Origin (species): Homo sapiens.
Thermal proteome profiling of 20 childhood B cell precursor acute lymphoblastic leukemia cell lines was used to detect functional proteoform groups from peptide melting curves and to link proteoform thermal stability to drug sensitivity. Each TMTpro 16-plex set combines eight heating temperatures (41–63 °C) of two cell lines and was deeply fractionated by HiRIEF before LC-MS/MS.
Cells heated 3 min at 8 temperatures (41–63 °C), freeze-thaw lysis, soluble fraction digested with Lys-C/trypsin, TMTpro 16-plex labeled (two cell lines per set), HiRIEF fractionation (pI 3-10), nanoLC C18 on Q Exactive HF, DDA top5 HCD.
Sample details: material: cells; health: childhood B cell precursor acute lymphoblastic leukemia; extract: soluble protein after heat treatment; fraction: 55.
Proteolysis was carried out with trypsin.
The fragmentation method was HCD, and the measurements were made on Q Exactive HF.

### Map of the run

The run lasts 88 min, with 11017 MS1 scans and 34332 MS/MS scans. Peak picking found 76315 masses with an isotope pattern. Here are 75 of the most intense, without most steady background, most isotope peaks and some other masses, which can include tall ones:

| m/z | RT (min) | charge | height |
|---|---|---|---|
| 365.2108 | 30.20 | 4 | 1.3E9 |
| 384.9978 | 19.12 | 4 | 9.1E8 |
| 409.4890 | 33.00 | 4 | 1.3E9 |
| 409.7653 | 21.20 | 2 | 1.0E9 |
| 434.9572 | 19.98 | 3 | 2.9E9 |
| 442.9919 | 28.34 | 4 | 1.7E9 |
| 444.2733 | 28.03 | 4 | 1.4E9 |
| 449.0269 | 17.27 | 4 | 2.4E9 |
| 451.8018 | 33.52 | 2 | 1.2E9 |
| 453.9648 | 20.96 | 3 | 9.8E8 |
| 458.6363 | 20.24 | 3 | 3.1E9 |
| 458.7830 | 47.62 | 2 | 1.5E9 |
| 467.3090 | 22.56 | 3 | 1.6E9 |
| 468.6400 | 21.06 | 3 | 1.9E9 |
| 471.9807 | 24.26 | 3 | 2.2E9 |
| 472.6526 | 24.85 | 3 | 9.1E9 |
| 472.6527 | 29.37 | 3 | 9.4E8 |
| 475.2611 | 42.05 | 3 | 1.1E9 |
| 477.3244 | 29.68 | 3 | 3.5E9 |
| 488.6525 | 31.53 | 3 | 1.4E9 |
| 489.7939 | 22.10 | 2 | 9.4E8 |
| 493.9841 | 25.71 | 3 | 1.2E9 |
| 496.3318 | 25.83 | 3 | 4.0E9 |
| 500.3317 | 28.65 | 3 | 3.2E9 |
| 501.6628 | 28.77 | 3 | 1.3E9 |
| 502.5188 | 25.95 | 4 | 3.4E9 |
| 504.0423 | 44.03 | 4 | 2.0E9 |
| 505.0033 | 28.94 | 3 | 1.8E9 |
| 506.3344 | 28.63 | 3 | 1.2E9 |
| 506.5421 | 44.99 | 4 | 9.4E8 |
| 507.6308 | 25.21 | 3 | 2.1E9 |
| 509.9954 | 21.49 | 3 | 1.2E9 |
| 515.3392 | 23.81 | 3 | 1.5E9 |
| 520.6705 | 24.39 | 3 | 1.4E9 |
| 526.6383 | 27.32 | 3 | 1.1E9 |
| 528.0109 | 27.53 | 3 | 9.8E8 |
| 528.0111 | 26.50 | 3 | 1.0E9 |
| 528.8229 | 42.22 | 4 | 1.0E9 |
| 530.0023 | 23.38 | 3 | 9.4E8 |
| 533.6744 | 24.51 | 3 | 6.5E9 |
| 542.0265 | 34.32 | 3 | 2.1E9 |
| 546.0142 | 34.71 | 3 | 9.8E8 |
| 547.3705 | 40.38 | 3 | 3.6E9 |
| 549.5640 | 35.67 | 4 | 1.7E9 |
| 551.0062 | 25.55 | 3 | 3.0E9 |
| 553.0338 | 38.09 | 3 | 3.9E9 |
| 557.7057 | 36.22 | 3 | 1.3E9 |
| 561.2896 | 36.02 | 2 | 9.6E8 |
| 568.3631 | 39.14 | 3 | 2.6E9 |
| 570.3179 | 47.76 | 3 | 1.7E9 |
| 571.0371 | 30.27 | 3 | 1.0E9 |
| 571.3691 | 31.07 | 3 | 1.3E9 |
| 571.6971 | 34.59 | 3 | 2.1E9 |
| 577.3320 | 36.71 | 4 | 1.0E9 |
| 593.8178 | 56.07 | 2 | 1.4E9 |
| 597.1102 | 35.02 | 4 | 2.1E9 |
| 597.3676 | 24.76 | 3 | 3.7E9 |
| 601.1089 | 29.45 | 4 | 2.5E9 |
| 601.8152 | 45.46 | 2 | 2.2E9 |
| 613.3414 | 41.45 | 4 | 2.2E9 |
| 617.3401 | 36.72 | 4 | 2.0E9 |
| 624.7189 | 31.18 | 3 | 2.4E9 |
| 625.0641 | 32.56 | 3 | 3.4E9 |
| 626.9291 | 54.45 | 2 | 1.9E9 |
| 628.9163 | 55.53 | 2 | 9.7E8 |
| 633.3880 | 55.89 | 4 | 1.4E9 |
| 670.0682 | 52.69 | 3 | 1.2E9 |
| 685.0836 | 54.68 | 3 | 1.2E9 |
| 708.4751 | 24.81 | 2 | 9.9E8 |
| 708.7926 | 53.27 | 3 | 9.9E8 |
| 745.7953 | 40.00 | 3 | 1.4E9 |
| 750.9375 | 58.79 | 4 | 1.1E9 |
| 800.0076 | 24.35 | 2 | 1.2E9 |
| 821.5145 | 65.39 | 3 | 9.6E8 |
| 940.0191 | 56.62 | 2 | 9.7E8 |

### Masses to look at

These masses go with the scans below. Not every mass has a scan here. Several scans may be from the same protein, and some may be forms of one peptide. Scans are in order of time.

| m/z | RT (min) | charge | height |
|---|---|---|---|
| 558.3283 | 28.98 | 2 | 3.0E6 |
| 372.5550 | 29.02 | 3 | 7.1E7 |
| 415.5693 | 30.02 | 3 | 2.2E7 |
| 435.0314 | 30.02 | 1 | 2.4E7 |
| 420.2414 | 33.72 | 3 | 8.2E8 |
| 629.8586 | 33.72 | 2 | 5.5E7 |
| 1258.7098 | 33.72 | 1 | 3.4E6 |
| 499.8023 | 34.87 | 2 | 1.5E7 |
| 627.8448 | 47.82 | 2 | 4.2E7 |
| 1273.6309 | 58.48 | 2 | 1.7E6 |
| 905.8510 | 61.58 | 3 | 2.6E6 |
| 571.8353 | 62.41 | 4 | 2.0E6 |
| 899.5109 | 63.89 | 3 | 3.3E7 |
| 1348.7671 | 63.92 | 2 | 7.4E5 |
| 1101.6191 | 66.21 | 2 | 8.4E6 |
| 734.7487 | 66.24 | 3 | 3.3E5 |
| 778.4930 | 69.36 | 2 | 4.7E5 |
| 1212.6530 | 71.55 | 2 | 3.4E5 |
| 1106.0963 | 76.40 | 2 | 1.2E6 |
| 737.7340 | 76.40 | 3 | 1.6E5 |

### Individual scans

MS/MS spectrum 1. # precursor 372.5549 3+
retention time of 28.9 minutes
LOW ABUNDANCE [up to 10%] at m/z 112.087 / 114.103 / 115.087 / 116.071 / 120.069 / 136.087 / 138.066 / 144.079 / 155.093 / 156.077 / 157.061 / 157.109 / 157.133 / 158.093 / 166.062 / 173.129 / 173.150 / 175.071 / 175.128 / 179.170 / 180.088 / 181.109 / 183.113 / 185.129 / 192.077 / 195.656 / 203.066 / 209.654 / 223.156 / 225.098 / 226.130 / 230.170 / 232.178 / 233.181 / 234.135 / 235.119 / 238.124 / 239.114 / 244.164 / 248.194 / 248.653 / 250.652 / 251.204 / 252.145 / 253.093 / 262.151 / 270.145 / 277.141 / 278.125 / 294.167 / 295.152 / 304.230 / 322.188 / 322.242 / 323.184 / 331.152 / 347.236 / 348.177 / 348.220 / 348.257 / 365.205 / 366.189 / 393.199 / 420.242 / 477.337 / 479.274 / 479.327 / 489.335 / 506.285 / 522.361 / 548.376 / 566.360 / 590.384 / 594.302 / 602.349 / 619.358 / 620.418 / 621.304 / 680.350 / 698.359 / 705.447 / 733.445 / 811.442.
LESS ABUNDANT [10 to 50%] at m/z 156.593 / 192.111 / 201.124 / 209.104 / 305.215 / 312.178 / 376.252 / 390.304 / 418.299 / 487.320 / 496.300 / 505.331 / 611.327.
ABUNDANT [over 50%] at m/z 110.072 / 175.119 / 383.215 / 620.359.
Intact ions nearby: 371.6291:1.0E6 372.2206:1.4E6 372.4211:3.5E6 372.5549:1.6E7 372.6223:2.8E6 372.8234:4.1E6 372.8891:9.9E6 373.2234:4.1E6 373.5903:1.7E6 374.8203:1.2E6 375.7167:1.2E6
Matches: {"[TMTpro]-LSDIAHR": "firm"}
Protein: Fructose-bisphosphate aldolase A (ALDOA, P04075)
Explained peaks:
y3	383.215
b3	620.359
y1	175.119
immonium H	110.072
b1	418.299
cleaved tag	305.215
y2	312.178
y4	496.300
internal AH	209.104
b2-H2O	487.320
b2	505.331
a1	390.304
y2++	156.593
y5	611.327
y3++	192.111
y1-NH3	158.093
y2-NH3	295.152
y6	698.359
y3-NH3	366.189
b3-H2O	602.349
internal AH-CO	181.109
y4++	248.653
y2-H2O	294.167
y1-H2O	157.109
internal SD	203.066
immonium R-NH3	112.087
b4	733.445
internal IA-CO	157.133
a2	477.337
a4	705.447
y3-H2O	365.205
y4-NH3	479.274
internal SD-CO	175.071
internal IA	185.129
internal IAH	322.188
y5-NH3	594.302
y6-H2O	680.350

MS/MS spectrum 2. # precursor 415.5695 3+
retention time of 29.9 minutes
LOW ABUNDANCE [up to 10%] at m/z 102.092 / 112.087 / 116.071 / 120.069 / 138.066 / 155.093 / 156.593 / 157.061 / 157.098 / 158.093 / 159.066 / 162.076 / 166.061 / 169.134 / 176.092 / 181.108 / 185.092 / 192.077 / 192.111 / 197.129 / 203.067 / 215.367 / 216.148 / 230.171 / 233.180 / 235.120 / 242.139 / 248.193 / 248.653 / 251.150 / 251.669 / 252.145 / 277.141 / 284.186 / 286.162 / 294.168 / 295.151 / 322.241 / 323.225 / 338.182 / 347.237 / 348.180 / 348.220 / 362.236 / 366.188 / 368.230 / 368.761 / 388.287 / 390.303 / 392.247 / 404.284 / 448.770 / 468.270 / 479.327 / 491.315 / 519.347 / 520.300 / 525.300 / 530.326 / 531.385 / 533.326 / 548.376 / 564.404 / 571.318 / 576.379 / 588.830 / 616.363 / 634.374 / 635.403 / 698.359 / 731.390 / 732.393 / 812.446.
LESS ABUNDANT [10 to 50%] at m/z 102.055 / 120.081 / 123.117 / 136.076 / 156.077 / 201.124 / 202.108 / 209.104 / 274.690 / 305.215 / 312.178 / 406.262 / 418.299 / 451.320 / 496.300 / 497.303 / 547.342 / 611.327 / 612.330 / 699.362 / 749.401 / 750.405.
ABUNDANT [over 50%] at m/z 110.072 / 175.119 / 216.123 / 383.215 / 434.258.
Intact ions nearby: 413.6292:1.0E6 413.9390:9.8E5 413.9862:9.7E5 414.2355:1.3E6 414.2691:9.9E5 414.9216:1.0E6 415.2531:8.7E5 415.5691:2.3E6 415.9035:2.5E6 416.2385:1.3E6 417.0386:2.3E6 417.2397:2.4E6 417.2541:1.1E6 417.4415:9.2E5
Relative to scan 1, the neutral mass is about 129.04 Da heavier. Shared peaks include that scan's y2, y2++, y3, y3++, y4, y4++, y5 and y6. Shifted by that mass: that scan's b1 to 547.342 (b2 here), b2 to 634.374 (b3 here), b3 to 749.401 (b4 here).
Matches: {"[TMTpro]-ELSDIAHR": "firm"}
Protein: Fructose-bisphosphate aldolase A (ALDOA, P04075)
Explained peaks:
b1	434.258
immonium H	110.072
y3	383.215
y1	175.119
cleaved tag	305.215
b2	547.342
b4	749.401
y4	496.300
y2	312.178
a1	406.262
internal AH	209.104
immonium E	102.055
y5	611.327
internal LS	201.124
y2-NH3	295.151
y1-NH3	158.093
y6	698.359
b3-H2O	616.363
b3	634.374
y2++	156.593
y3-NH3	366.188
a2	519.347
internal SD	203.067
immonium R-NH3	112.087
y3++	192.111
y4++	248.653
y2-H2O	294.168
b4-H2O	731.390
internal AH-CO	181.108

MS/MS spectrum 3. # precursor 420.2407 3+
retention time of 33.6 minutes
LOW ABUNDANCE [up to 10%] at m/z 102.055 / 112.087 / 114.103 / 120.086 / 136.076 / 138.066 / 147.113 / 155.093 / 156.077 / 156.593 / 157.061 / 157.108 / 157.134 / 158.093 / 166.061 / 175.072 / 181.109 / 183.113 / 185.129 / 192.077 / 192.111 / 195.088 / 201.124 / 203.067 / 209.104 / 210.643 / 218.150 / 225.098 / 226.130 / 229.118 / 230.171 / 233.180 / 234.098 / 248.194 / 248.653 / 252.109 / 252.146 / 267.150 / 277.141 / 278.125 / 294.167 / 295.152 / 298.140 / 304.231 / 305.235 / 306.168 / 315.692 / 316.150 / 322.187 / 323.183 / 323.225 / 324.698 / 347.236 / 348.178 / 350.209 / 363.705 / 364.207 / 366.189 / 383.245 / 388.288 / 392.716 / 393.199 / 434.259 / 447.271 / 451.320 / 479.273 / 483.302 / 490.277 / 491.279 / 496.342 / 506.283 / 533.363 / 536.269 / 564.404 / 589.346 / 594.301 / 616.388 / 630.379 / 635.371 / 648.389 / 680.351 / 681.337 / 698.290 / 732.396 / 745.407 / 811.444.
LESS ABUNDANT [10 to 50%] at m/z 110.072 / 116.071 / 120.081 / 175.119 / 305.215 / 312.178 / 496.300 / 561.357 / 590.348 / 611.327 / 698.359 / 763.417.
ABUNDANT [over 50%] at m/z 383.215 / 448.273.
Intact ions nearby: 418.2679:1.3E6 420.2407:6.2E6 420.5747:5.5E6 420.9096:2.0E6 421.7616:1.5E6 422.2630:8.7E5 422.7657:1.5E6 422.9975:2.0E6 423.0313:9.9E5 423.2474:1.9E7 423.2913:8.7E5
Relative to scan 2, the neutral mass is about 14.01 Da heavier. The peaks in common include that scan's y2, y2++, y3, y3++, y4, y4++, y5 and y6. Shifted by that mass: scan 2's b1 to 448.273, b2 to 561.357, b3 to 648.389, b4 to 763.417.
Matches: {"[TMTpro]-E[Methyl]LSDIAHR": "good"}
Protein: Fructose-bisphosphate aldolase A (ALDOA, P04075)
Explained peaks:
b1	448.273
y3	383.215
immonium H	110.072
y1	175.119
y4	496.300
b4	763.417
cleaved tag	305.215
b2	561.357
y5	611.327
y2	312.178
y6	698.359
internal AH	209.104
internal LS	201.124
y2-NH3	295.152
y1-NH3	158.093
y3-NH3	366.189
a2	533.363
b3	648.389
y3++	192.111
b3-H2O	630.379
internal SD	203.067
y4++	248.653
y6-H2O	680.351
y2++	156.593
immonium R-NH3	112.087
internal AH-CO	181.109
y7	811.444
b4-H2O	745.407
y4-NH3	479.273
internal LS-H2O	183.113
y2-H2O	294.167
y1-H2O	157.108
internal IAH	322.187
internal DI	229.118
y5++	306.168
internal IA-CO	157.134
y6-NH3	681.337
y5-NH3	594.301
internal SD-CO	175.072
internal LSD-H2O	298.140
internal LSD	316.150
internal IA	185.129

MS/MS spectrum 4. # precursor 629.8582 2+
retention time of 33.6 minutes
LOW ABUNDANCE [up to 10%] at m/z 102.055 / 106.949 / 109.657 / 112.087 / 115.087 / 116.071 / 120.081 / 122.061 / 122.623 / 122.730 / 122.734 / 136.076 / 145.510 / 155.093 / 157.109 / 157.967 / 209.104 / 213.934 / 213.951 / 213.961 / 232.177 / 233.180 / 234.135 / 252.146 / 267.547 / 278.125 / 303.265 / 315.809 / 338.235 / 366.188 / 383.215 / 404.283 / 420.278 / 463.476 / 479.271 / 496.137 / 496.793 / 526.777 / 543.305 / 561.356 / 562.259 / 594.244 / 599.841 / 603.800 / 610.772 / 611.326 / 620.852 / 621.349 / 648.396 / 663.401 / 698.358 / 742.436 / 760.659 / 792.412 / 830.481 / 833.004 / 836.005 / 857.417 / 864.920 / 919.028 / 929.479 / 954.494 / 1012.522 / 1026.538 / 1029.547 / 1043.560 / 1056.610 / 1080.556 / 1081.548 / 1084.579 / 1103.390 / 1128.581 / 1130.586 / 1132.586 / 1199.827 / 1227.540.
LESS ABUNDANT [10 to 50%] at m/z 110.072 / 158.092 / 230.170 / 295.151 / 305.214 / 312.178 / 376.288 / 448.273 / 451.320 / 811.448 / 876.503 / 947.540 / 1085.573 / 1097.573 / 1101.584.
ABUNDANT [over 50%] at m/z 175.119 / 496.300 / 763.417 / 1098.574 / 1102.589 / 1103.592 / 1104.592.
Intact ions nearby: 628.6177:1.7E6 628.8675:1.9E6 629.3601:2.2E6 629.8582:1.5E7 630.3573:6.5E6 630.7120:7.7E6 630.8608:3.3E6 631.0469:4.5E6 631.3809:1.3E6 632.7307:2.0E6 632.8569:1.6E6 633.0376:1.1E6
Same neutral mass as scan 3, at another charge and at about the same time. Shared peaks include scan 3's b4, y1, y2, y3, y4, y5, y6 and y7.
Matches: {"[TMTpro]-E[Methyl]LSDIAHR": "good"}
Protein: Fructose-bisphosphate aldolase A (ALDOA, P04075)
Explained peaks:
y4	496.300
y1	175.119
b4	763.417
immonium H	110.072
b6	947.540
b1	448.273
cleaved tag	305.214
y2-NH3	295.151
b5	876.503
y2	312.178
y1-NH3	158.092
y7	811.448
prec-NH3++	621.349
y3	383.215
immonium R-NH3	112.087
b2	561.356
y3-NH3	366.188
y6	698.358
y4-NH3	479.271
a1	420.278
y1-H2O	157.109
prec-H2O++	620.852
y5	611.326
b3	648.396

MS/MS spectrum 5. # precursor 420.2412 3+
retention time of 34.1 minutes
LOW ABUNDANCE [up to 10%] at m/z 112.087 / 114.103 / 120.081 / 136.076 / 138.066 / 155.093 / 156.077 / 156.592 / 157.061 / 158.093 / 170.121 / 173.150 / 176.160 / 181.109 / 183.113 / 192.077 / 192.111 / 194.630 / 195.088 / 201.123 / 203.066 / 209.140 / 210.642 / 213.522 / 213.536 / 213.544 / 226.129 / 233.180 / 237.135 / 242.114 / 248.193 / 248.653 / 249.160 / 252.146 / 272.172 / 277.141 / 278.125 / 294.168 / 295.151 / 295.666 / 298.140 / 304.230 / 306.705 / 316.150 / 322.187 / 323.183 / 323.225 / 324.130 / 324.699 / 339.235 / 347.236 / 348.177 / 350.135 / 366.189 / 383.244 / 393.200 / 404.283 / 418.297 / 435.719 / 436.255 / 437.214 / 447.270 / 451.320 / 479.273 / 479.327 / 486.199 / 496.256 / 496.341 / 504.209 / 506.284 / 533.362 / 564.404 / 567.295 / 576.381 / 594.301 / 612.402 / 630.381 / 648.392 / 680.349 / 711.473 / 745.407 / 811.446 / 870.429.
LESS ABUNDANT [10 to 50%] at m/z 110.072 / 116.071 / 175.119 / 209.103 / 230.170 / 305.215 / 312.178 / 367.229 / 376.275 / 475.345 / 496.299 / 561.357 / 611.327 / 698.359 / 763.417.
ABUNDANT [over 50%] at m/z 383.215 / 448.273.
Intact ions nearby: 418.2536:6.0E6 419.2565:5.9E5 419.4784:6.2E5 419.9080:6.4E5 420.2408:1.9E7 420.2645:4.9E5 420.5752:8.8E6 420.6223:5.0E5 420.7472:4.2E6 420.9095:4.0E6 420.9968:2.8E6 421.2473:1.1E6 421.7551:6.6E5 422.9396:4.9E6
Same neutral mass as scan 4, at another charge and at about the same time. Shared peaks include that scan's b4, y1, y2, y3, y4, y5, y6 and y7.
Matches: {"[TMTpro]-E[Methyl]LSDIAHR": "good"}
Protein: Fructose-bisphosphate aldolase A (ALDOA, P04075)
Explained peaks:
b1	448.273
y3	383.215
y1	175.119
immonium H	110.072
b4	763.417
y4	496.299
cleaved tag	305.215
b2	561.357
y5	611.327
y2	312.178
y6	698.359
internal AH	209.103
y2-NH3	295.151
internal LS	201.123
y1-NH3	158.093
y3-NH3	366.189
y2++	156.592
a2	533.362
y3++	192.111
b3-H2O	630.381
b3	648.392
y6-H2O	680.349
internal SD	203.066
y7	811.446
y4++	248.653
b4-H2O	745.407
immonium R-NH3	112.087
internal IAH	322.187
internal AH-CO	181.109
y2-H2O	294.168
y4-NH3	479.273
internal LS-H2O	183.113
internal LSD	316.150
internal LSD-H2O	298.140
y5-NH3	594.301
internal DIAH	437.214

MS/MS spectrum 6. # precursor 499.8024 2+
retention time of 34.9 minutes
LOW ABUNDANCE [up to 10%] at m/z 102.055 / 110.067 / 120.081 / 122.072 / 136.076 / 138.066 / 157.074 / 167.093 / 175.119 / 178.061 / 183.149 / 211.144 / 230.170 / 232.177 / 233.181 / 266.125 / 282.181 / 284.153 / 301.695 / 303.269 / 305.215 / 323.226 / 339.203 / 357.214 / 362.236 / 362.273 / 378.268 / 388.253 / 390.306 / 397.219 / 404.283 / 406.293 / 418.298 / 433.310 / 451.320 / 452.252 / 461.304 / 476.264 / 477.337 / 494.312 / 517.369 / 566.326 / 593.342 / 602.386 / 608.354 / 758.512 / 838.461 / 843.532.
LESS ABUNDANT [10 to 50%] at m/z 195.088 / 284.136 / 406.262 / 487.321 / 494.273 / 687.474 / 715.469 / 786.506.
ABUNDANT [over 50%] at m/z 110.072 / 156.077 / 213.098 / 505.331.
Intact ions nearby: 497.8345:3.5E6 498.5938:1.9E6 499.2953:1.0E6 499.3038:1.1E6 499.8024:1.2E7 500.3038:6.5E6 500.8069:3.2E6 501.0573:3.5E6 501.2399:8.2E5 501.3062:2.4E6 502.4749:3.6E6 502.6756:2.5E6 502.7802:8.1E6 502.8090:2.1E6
Matches: {"[TMTpro]-TVPLAGH": "firm"}
Protein: Septin-6 (SEPTIN6, Q14141)
Explained peaks:
y1	156.077
b2	505.331
immonium H	110.072
y2	213.098
b1	406.262
b4	715.469
y5	494.273
y3	284.136
y2-H2O	195.088
b2-H2O	487.321
b5	786.506
a4	687.474
b6	843.532
a2	477.337
cleaved tag	305.215
b3	602.386
internal PL-CO	183.149
internal PLA	282.181
internal PL	211.144
a1	378.268
internal PLAG	339.203
a5	758.512
y4	397.219
y3-H2O	266.125
y6	593.342
y1-H2O	138.066

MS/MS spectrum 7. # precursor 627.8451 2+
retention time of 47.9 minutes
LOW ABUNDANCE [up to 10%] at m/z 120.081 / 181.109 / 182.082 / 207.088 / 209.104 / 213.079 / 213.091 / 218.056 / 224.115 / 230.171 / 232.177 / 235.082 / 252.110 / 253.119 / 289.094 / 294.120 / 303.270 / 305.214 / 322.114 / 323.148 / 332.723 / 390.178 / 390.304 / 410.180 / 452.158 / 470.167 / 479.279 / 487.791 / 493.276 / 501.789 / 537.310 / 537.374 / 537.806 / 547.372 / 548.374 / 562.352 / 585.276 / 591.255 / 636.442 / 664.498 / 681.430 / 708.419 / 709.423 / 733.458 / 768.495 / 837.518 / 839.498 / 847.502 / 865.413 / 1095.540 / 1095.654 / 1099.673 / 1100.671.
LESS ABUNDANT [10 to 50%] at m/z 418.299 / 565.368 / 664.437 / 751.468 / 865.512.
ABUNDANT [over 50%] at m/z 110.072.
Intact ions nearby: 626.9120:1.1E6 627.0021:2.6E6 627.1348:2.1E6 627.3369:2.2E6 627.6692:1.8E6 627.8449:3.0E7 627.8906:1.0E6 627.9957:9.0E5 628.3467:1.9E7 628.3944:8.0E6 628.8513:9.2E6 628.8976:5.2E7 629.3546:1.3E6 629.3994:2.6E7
Matches: {"[TMTpro]-LFVSNHAY": "firm"}
Protein: Fructose-bisphosphate aldolase A (ALDOA, P04075)
Explained peaks:
immonium H	110.072
b5	865.512
b2	565.368
b3	664.437
b1	418.299
b4	751.468
b5-H2O	847.502
internal HA	209.104
b4-H2O	733.458
a5	837.518
y3	390.178
b6++	501.789
a1	390.304
internal NH-CO	224.115
y1	182.082
cleaved tag	305.214
internal NH	252.110
internal HA-CO	181.109
immonium F	120.081
a3	636.442
b6-NH3++	493.276
y5	591.255
y2	253.119
a2	537.374
internal NHA	323.148
internal SNHA	410.180
b7++	537.310

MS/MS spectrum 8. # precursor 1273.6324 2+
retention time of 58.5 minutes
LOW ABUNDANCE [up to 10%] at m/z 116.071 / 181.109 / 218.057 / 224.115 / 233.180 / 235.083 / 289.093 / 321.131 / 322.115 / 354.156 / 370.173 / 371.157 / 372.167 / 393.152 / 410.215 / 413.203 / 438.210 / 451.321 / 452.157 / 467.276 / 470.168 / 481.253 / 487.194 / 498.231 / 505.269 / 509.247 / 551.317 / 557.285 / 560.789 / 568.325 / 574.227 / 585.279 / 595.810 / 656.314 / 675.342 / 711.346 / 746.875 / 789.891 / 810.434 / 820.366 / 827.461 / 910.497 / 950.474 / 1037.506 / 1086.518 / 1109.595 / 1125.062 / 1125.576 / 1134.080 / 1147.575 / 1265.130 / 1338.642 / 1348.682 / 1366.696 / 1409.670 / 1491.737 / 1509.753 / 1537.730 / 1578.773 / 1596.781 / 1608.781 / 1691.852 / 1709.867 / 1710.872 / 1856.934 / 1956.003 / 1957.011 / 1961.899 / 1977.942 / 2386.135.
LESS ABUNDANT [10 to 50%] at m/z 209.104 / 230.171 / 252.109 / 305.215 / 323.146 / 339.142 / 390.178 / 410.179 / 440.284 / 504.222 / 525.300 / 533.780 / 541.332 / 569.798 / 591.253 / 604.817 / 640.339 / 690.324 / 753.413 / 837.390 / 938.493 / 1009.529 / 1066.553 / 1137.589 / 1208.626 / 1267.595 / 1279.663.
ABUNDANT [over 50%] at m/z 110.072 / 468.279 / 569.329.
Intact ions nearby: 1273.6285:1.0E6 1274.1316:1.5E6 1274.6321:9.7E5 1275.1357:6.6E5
Against scan 7, the neutral mass is about 1291.57 Da heavier. Recurring here: scan 7's y3 and y5. Moved by the same mass, divided by the ion's charge: scan 7's b1 to 1709.867 (b15 here), b2 to 1856.934 (b16 here), b3 to 1956.003 (b17 here), b6++ to 1147.575 (b20++ here).
Matches: {"[TMTpro]-YTPSGQAGAAASE[Methyl]SLFVSNHAY": "good"}
Protein: Fructose-bisphosphate aldolase A (ALDOA, P04075)
Explained peaks:
b2	569.329
b1	468.279
immonium H	110.072
y3	390.178
internal HA	209.104
y5	591.253
b10	1208.626
b6	938.493
a1	440.284
b9	1137.589
b7	1009.529
internal SNH	339.142
b11	1279.663
internal SNHA	410.179
b4	753.413
cleaved tag	305.215
y7	837.390
internal NH	252.109
y6	690.324
a2	541.332
b8	1066.553
y11	1267.595
y4	504.222
internal NHA	323.146
y20	1977.942
b16	1856.934
y5-NH3	574.227
b12	1366.696
internal HA-CO	181.109
b5	810.434
y9	1037.506
internal SNH-H2O	321.131
b14	1596.781
b13-H2O	1491.737
y13	1409.670
b17 isotope	1957.011
y12	1338.642
b20++	1147.575
a9	1109.595
b15 isotope	1710.872
y8	950.474
internal VSNH	438.210
b13	1509.753
b17	1956.003
b15-H2O	1691.852
y15	1537.730
b2-H2O	551.317
a6	910.497
b15	1709.867
y16	1608.781
internal PSGQ	370.173
internal NH-CO	224.115
internal PSGQAG	498.231
y7-NH3	820.366
b14-H2O	1578.773
b12-H2O	1348.682
y3-H2O	372.167
y4-NH3	487.194

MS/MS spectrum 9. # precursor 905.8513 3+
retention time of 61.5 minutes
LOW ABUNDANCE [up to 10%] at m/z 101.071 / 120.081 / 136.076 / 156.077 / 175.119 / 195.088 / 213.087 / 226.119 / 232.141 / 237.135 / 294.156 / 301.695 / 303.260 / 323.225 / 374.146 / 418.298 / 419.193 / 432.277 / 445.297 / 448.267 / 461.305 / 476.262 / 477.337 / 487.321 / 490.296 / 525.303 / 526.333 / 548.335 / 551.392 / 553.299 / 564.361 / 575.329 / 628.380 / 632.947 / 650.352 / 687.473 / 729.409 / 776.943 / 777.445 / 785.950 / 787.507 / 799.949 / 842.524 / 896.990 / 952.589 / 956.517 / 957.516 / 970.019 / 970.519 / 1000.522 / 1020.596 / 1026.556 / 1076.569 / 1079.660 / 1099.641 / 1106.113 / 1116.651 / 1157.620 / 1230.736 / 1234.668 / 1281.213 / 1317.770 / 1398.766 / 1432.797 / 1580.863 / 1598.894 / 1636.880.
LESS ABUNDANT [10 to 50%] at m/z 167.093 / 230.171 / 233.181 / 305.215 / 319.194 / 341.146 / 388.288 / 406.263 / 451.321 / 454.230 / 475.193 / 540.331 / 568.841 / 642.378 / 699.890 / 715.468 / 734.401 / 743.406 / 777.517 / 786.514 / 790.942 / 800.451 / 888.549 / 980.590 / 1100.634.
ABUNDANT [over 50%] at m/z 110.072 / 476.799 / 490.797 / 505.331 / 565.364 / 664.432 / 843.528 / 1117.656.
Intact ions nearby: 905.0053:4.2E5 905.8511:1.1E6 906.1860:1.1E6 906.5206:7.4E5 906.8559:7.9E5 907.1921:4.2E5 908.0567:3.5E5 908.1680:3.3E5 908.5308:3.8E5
Compared with scan 6, this peptide measures about 1716.94 Da heavier. Recurring here: that scan's b1, b2, b4 and b6.
Matches: {"[TMTpro]-TVPLAGHVGFDSLPDQLVNK[TMTpro]": "firm"}
Protein: Septin-6 (SEPTIN6, Q14141)
Explained peaks:
immonium H	110.072
y7	1117.656
b6	843.528
b7++	490.797
y2	565.364
b2	505.331
y3	664.432
y1	451.321
b11++	699.890
b12-H2O++	734.401
b8++	540.331
b9++	568.841
b12++	743.406
b1	406.263
b4	715.468
internal PDQ	341.146
cleaved tag	305.215
y4	777.517
b13-H2O++	790.942
b7	980.590
internal GH-CO	167.093
internal LPDQ	454.230
b10++	642.378
y5-NH3	888.549
y7-NH3	1100.634
b13++ isotope	800.451
b2-H2O	487.321
b8	1079.660
y12	1636.880
immonium F	120.081
b15-H2O++	896.990
y2-NH3	548.335
y9	1317.770
b13++	799.949
internal PDQLV	553.299
internal PLAGHV	575.329
a7	952.589
b16++ isotope	970.519
a2	477.337
a4	687.473
y8	1230.736
y6	1020.596
internal PD	213.087
immonium Q	101.071
y10	1432.797
y15-H2O++	956.517
b16++	970.019
b11	1398.766
b17++	1026.556
internal PLAGH	476.262
y7-H2O	1099.641
y18++	1106.113
internal GH	195.088
internal HV	237.135
b13	1598.894
internal VGFD	419.193
internal GHV	294.156

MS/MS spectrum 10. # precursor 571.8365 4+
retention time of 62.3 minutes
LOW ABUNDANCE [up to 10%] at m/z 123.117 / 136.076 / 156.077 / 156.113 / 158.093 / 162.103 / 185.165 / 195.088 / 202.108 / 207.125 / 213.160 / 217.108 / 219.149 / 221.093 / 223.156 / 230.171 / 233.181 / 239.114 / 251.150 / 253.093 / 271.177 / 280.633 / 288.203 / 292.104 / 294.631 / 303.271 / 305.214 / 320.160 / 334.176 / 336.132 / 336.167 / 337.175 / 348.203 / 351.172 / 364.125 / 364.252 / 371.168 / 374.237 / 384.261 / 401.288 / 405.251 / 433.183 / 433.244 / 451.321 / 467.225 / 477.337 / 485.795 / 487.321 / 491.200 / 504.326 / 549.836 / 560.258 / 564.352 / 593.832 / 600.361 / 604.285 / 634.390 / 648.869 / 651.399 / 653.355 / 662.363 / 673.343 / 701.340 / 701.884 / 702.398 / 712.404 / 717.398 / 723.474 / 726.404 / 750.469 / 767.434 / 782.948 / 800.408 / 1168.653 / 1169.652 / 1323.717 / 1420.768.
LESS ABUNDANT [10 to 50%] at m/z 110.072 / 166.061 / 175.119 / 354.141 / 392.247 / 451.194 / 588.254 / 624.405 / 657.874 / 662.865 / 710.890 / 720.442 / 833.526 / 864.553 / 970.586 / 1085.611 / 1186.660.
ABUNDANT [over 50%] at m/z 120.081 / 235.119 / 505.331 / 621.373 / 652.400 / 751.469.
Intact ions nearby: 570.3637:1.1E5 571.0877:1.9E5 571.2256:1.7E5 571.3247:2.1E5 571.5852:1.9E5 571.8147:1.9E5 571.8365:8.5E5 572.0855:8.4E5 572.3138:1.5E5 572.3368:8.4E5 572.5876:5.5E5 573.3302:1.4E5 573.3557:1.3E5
Matches: {"[TMTpro]-SLFVLPHTDHLVGYIIR": "firm"}
Protein: Trafficking protein particle complex subunit 11 (TRAPPC11, Q7Z392)
Explained peaks:
b3	652.400
y5	621.373
b4	751.469
b2	505.331
internal PH	235.119
immonium F	120.081
y6	720.442
immonium H	110.072
y1	175.119
y10	1186.660
y8	970.586
b1	392.247
b5	864.553
y12++	710.890
y7	833.526
internal PHTD	451.194
internal PHTDH	588.254
a3	624.405
b9++	657.874
y9	1085.611
internal HTD	354.141
y11++ isotope	662.865
y11++	662.363
internal PH-CO	207.125
b10++	726.404
internal HT	239.114
internal PHTDHL	701.340
a4	723.474
y3	401.288
immonium Y	136.076
y4	564.352
y2-NH3	271.177
internal VL-CO	185.165
a2	477.337
b2-H2O	487.321
y11-H2O++	653.355
y2	288.203
y10-H2O isotope	1169.652
internal VGY	320.160
internal GYI	334.176
y10++	593.832
y10-H2O	1168.653
y12-H2O++	701.884
internal HTD-H2O	336.132
cleaved tag	305.214
internal TDHL	467.225
b7++	549.836
internal PHT	336.167
y11	1323.717
y8++	485.795
internal HTDH	491.200
internal VL	213.160
a1	364.252
b9-H2O++	648.869
internal GY	221.093
internal DH	253.093
y3-NH3	384.261
b8++	600.361
internal LVGY	433.244
y1-NH3	158.093
y12	1420.768
b10-H2O++	717.398
internal HL	251.150
b11++	782.948
y13++	767.434
internal LPH	348.203
internal HL-CO	223.156
b3-H2O	634.390

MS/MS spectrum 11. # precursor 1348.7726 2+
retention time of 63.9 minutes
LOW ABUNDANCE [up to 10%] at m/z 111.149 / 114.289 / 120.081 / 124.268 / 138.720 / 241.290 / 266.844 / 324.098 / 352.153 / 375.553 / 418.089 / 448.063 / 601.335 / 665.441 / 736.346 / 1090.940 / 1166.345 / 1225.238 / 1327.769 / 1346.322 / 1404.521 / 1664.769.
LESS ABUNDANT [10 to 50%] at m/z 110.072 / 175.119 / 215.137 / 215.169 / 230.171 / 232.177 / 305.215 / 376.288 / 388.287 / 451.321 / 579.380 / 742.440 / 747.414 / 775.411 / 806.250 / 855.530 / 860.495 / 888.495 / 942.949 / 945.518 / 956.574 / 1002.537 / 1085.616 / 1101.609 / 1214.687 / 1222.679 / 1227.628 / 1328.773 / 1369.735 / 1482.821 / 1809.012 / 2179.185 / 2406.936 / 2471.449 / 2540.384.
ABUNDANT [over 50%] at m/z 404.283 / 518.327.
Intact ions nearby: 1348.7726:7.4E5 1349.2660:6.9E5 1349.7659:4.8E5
Matches: {"[TMTpro]-VNPC[Carbamidomethyl]IGGVILFHETLYQK[TMTpro]": "good"}
Protein: Fructose-bisphosphate aldolase A (ALDOA, P04075)
Explained peaks:
b2	518.327
b1	404.283
y1	451.321
a1	376.288
cleaved tag	305.215
y5	956.574
y3	742.440
y2	579.380
y7	1222.679
y6	1085.616
b5	888.495
b9	1214.687
y8	1369.735
b4	775.411
b7	1002.537
y4	855.530
b8	1101.609
a5	860.495
y9	1482.821
y13	1809.012
y16	2179.185
b6	945.518
a4	747.414
immonium H	110.072
b10	1327.769
immonium F	120.081

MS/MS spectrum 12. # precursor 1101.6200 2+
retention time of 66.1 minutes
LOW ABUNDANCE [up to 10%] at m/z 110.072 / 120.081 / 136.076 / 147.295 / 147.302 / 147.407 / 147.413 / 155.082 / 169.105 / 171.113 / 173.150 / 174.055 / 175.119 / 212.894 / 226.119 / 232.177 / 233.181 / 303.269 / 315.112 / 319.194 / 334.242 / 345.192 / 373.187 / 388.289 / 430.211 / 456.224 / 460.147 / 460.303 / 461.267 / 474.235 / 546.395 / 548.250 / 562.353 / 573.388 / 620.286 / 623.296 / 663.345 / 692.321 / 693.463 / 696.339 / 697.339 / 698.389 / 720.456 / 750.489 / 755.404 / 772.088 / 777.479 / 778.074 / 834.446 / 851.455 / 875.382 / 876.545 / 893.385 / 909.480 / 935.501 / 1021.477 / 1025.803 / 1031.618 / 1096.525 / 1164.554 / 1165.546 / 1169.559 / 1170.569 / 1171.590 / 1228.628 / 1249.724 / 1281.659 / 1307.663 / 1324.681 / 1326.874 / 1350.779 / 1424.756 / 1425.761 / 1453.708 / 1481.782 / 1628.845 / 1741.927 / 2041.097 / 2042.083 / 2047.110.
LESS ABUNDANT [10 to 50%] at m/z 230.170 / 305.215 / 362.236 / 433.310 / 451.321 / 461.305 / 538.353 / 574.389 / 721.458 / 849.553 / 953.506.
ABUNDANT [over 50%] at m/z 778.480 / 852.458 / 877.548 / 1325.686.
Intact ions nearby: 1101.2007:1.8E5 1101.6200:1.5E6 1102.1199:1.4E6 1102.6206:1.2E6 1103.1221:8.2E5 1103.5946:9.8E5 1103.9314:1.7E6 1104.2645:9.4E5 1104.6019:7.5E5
Matches: {"[TMTpro]-GVLFGVPGAFTPGC[Carbamidomethyl]SK[TMTpro]": "firm"}
Protein: Peroxiredoxin-5, mitochondrial (PRDX5, P30044)
Explained peaks:
y5	852.458
b6	877.548
b5	778.480
y10	1325.686
b2	461.305
b3	574.389
b4	721.458
a6	849.553
y6	953.506
b1	362.236
y1	451.321
a2	433.310
y2	538.353
cleaved tag	305.215
a4	693.463
y3	698.389
y4	755.404
a3	546.395
y12	1481.782
b10	1249.724
y9	1228.628
immonium F	120.081
b11	1350.779
internal PGAFT	474.235
internal PGA	226.119
b8	1031.618
y10++	663.345
y5-H2O	834.446
internal PGAF	373.187
y13	1628.845
y14	1741.927
y11 isotope	1425.761
internal PG	155.082
y11	1424.756
a1	334.242
y6-H2O	935.501
a5	750.489
internal PGC[Carbamidomethyl]	315.112

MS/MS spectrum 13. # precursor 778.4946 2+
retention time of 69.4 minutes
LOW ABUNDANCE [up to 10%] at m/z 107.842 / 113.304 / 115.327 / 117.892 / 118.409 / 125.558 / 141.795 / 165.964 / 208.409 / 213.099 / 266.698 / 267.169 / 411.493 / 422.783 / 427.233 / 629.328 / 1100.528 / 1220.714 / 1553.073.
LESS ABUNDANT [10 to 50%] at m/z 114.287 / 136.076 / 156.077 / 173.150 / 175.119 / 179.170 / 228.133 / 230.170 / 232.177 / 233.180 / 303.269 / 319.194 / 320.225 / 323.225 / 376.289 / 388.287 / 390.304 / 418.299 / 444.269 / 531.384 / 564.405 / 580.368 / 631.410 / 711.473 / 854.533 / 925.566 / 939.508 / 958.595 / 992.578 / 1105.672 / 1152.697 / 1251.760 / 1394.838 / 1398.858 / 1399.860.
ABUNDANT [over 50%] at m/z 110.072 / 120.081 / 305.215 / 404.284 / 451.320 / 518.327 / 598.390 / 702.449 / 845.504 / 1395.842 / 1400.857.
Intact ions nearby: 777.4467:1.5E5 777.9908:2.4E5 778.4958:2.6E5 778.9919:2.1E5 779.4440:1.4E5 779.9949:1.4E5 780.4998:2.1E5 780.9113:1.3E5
Matches: {"[TMTpro]-VNLAE[Methyl]LFK[TMTpro]": "good"}
Protein: Peroxiredoxin-5, mitochondrial (PRDX5, P30044)
Explained peaks:
y1	451.320
immonium F	120.081
cleaved tag	305.215
b1	404.284
y2	598.390
b2	518.327
b5	845.504
b4	702.449
b3	631.410
b6	958.595
y3	711.473
a1	376.289
y7	1152.697
y5	925.566
y4	854.533
internal NL	228.133

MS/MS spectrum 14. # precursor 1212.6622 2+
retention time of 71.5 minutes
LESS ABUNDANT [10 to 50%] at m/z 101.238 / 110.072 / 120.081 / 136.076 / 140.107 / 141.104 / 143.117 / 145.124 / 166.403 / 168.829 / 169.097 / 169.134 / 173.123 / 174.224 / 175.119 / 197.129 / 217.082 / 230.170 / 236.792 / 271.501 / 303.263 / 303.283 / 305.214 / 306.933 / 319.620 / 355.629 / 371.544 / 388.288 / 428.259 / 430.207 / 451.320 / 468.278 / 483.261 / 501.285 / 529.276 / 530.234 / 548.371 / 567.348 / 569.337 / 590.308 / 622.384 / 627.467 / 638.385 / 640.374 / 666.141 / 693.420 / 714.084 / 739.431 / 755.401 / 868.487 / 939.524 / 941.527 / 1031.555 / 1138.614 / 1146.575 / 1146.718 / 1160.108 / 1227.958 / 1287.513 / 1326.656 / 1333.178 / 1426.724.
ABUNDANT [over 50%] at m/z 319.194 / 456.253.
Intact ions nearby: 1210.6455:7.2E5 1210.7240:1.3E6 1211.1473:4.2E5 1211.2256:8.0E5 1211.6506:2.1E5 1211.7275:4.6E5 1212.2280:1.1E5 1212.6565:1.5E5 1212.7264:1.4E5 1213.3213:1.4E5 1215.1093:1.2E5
Matches: unassigned

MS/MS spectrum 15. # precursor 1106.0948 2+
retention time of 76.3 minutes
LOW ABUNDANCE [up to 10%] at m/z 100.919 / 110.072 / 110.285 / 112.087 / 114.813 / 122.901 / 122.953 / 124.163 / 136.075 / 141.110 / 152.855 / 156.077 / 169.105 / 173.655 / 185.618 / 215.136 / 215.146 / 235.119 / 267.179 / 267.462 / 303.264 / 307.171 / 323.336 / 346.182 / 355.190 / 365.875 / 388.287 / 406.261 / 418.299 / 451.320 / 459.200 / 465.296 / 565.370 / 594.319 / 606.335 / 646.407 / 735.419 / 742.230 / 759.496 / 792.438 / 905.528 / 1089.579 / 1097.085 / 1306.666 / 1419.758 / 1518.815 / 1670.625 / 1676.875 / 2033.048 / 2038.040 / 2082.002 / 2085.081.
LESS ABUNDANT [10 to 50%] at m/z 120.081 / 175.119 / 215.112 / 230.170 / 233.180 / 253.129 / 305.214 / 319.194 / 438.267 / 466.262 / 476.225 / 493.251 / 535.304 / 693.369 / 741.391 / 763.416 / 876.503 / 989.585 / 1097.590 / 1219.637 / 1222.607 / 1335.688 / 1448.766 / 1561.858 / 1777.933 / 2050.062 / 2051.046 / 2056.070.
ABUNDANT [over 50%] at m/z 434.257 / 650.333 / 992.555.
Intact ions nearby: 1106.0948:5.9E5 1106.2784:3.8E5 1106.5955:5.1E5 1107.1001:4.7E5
Matches: {"[TMTpro]-ETDLLLDDSLVSIFGNR": "firm"}
Protein: Peroxiredoxin-5, mitochondrial (PRDX5, P30044)
Explained peaks:
y9	992.555
b3	650.333
b1	434.257
b4	763.416
b5	876.503
y14	1561.858
y11	1222.607
y12	1335.688
y6	693.369
y1	175.119
y13	1448.766
b8	1219.637
y16	1777.933
y4	493.251
prec-NH3++	1097.590
cleaved tag	305.214
b6	989.585
b2	535.304
y4-NH3	476.225
immonium F	120.081
b9	1306.666
immonium R-NH3	112.087
y7	792.438
b11	1518.815
y15	1676.875
a1	406.261
b10	1419.758
y3	346.182
y5	606.335
prec-H2O++	1097.085
y10-H2O	1089.579
y8	905.528
a4	735.419

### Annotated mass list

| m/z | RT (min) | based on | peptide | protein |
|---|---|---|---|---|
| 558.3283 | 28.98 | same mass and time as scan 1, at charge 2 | [TMTpro]-LSDIAHR | ALDOA |
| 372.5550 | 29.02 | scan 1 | [TMTpro]-LSDIAHR | ALDOA |
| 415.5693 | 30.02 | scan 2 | [TMTpro]-ELSDIAHR | ALDOA |
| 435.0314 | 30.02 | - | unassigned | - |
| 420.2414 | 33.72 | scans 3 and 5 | [TMTpro]-E[Methyl]LSDIAHR | ALDOA |
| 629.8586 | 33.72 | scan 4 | [TMTpro]-E[Methyl]LSDIAHR | ALDOA |
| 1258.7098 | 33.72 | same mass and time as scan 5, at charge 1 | [TMTpro]-E[Methyl]LSDIAHR | ALDOA |
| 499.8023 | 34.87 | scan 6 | [TMTpro]-TVPLAGH | SEPTIN6 |
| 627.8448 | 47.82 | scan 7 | [TMTpro]-LFVSNHAY | ALDOA |
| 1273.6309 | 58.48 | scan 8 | [TMTpro]-YTPSGQAGAAASE[Methyl]SLFVSNHAY | ALDOA |
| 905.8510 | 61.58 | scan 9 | [TMTpro]-TVPLAGHVGFDSLPDQLVNK[TMTpro] | SEPTIN6 |
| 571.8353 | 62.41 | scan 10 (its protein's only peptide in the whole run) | [TMTpro]-SLFVLPHTDHLVGYIIR | TRAPPC11 (rests on one peptide) |
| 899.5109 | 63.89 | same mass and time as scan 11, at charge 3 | [TMTpro]-VNPC[Carbamidomethyl]IGGVILFHETLYQK[TMTpro] | ALDOA |
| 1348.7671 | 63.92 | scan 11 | [TMTpro]-VNPC[Carbamidomethyl]IGGVILFHETLYQK[TMTpro] | ALDOA |
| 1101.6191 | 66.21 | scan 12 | [TMTpro]-GVLFGVPGAFTPGC[Carbamidomethyl]SK[TMTpro] | PRDX5 |
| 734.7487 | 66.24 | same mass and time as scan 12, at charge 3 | [TMTpro]-GVLFGVPGAFTPGC[Carbamidomethyl]SK[TMTpro] | PRDX5 |
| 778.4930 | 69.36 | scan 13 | [TMTpro]-VNLAE[Methyl]LFK[TMTpro] | PRDX5 |
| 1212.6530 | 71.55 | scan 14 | unassigned | - |
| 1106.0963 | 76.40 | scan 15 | [TMTpro]-ETDLLLDDSLVSIFGNR | PRDX5 |
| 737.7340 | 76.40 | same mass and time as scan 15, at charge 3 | [TMTpro]-ETDLLLDDSLVSIFGNR | PRDX5 |

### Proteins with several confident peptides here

- Scans 1, 2, 3, 4, 5, 7, 8 and 11: 5 peptides of Fructose-bisphosphate aldolase A (ALDOA, P04075). These scans cover residues 15-22, 70-87 and 343-364 of its 364 residues.
- Scans 6 and 9: 2 peptides of Septin-6 (SEPTIN6, Q14141). These scans cover residues 16-35 of its 434 residues.
- Scans 12, 13 and 15: 3 peptides of Peroxiredoxin-5, mitochondrial (PRDX5, P30044). These scans cover residues 76-83, 87-102 and 160-176 of its 214 residues.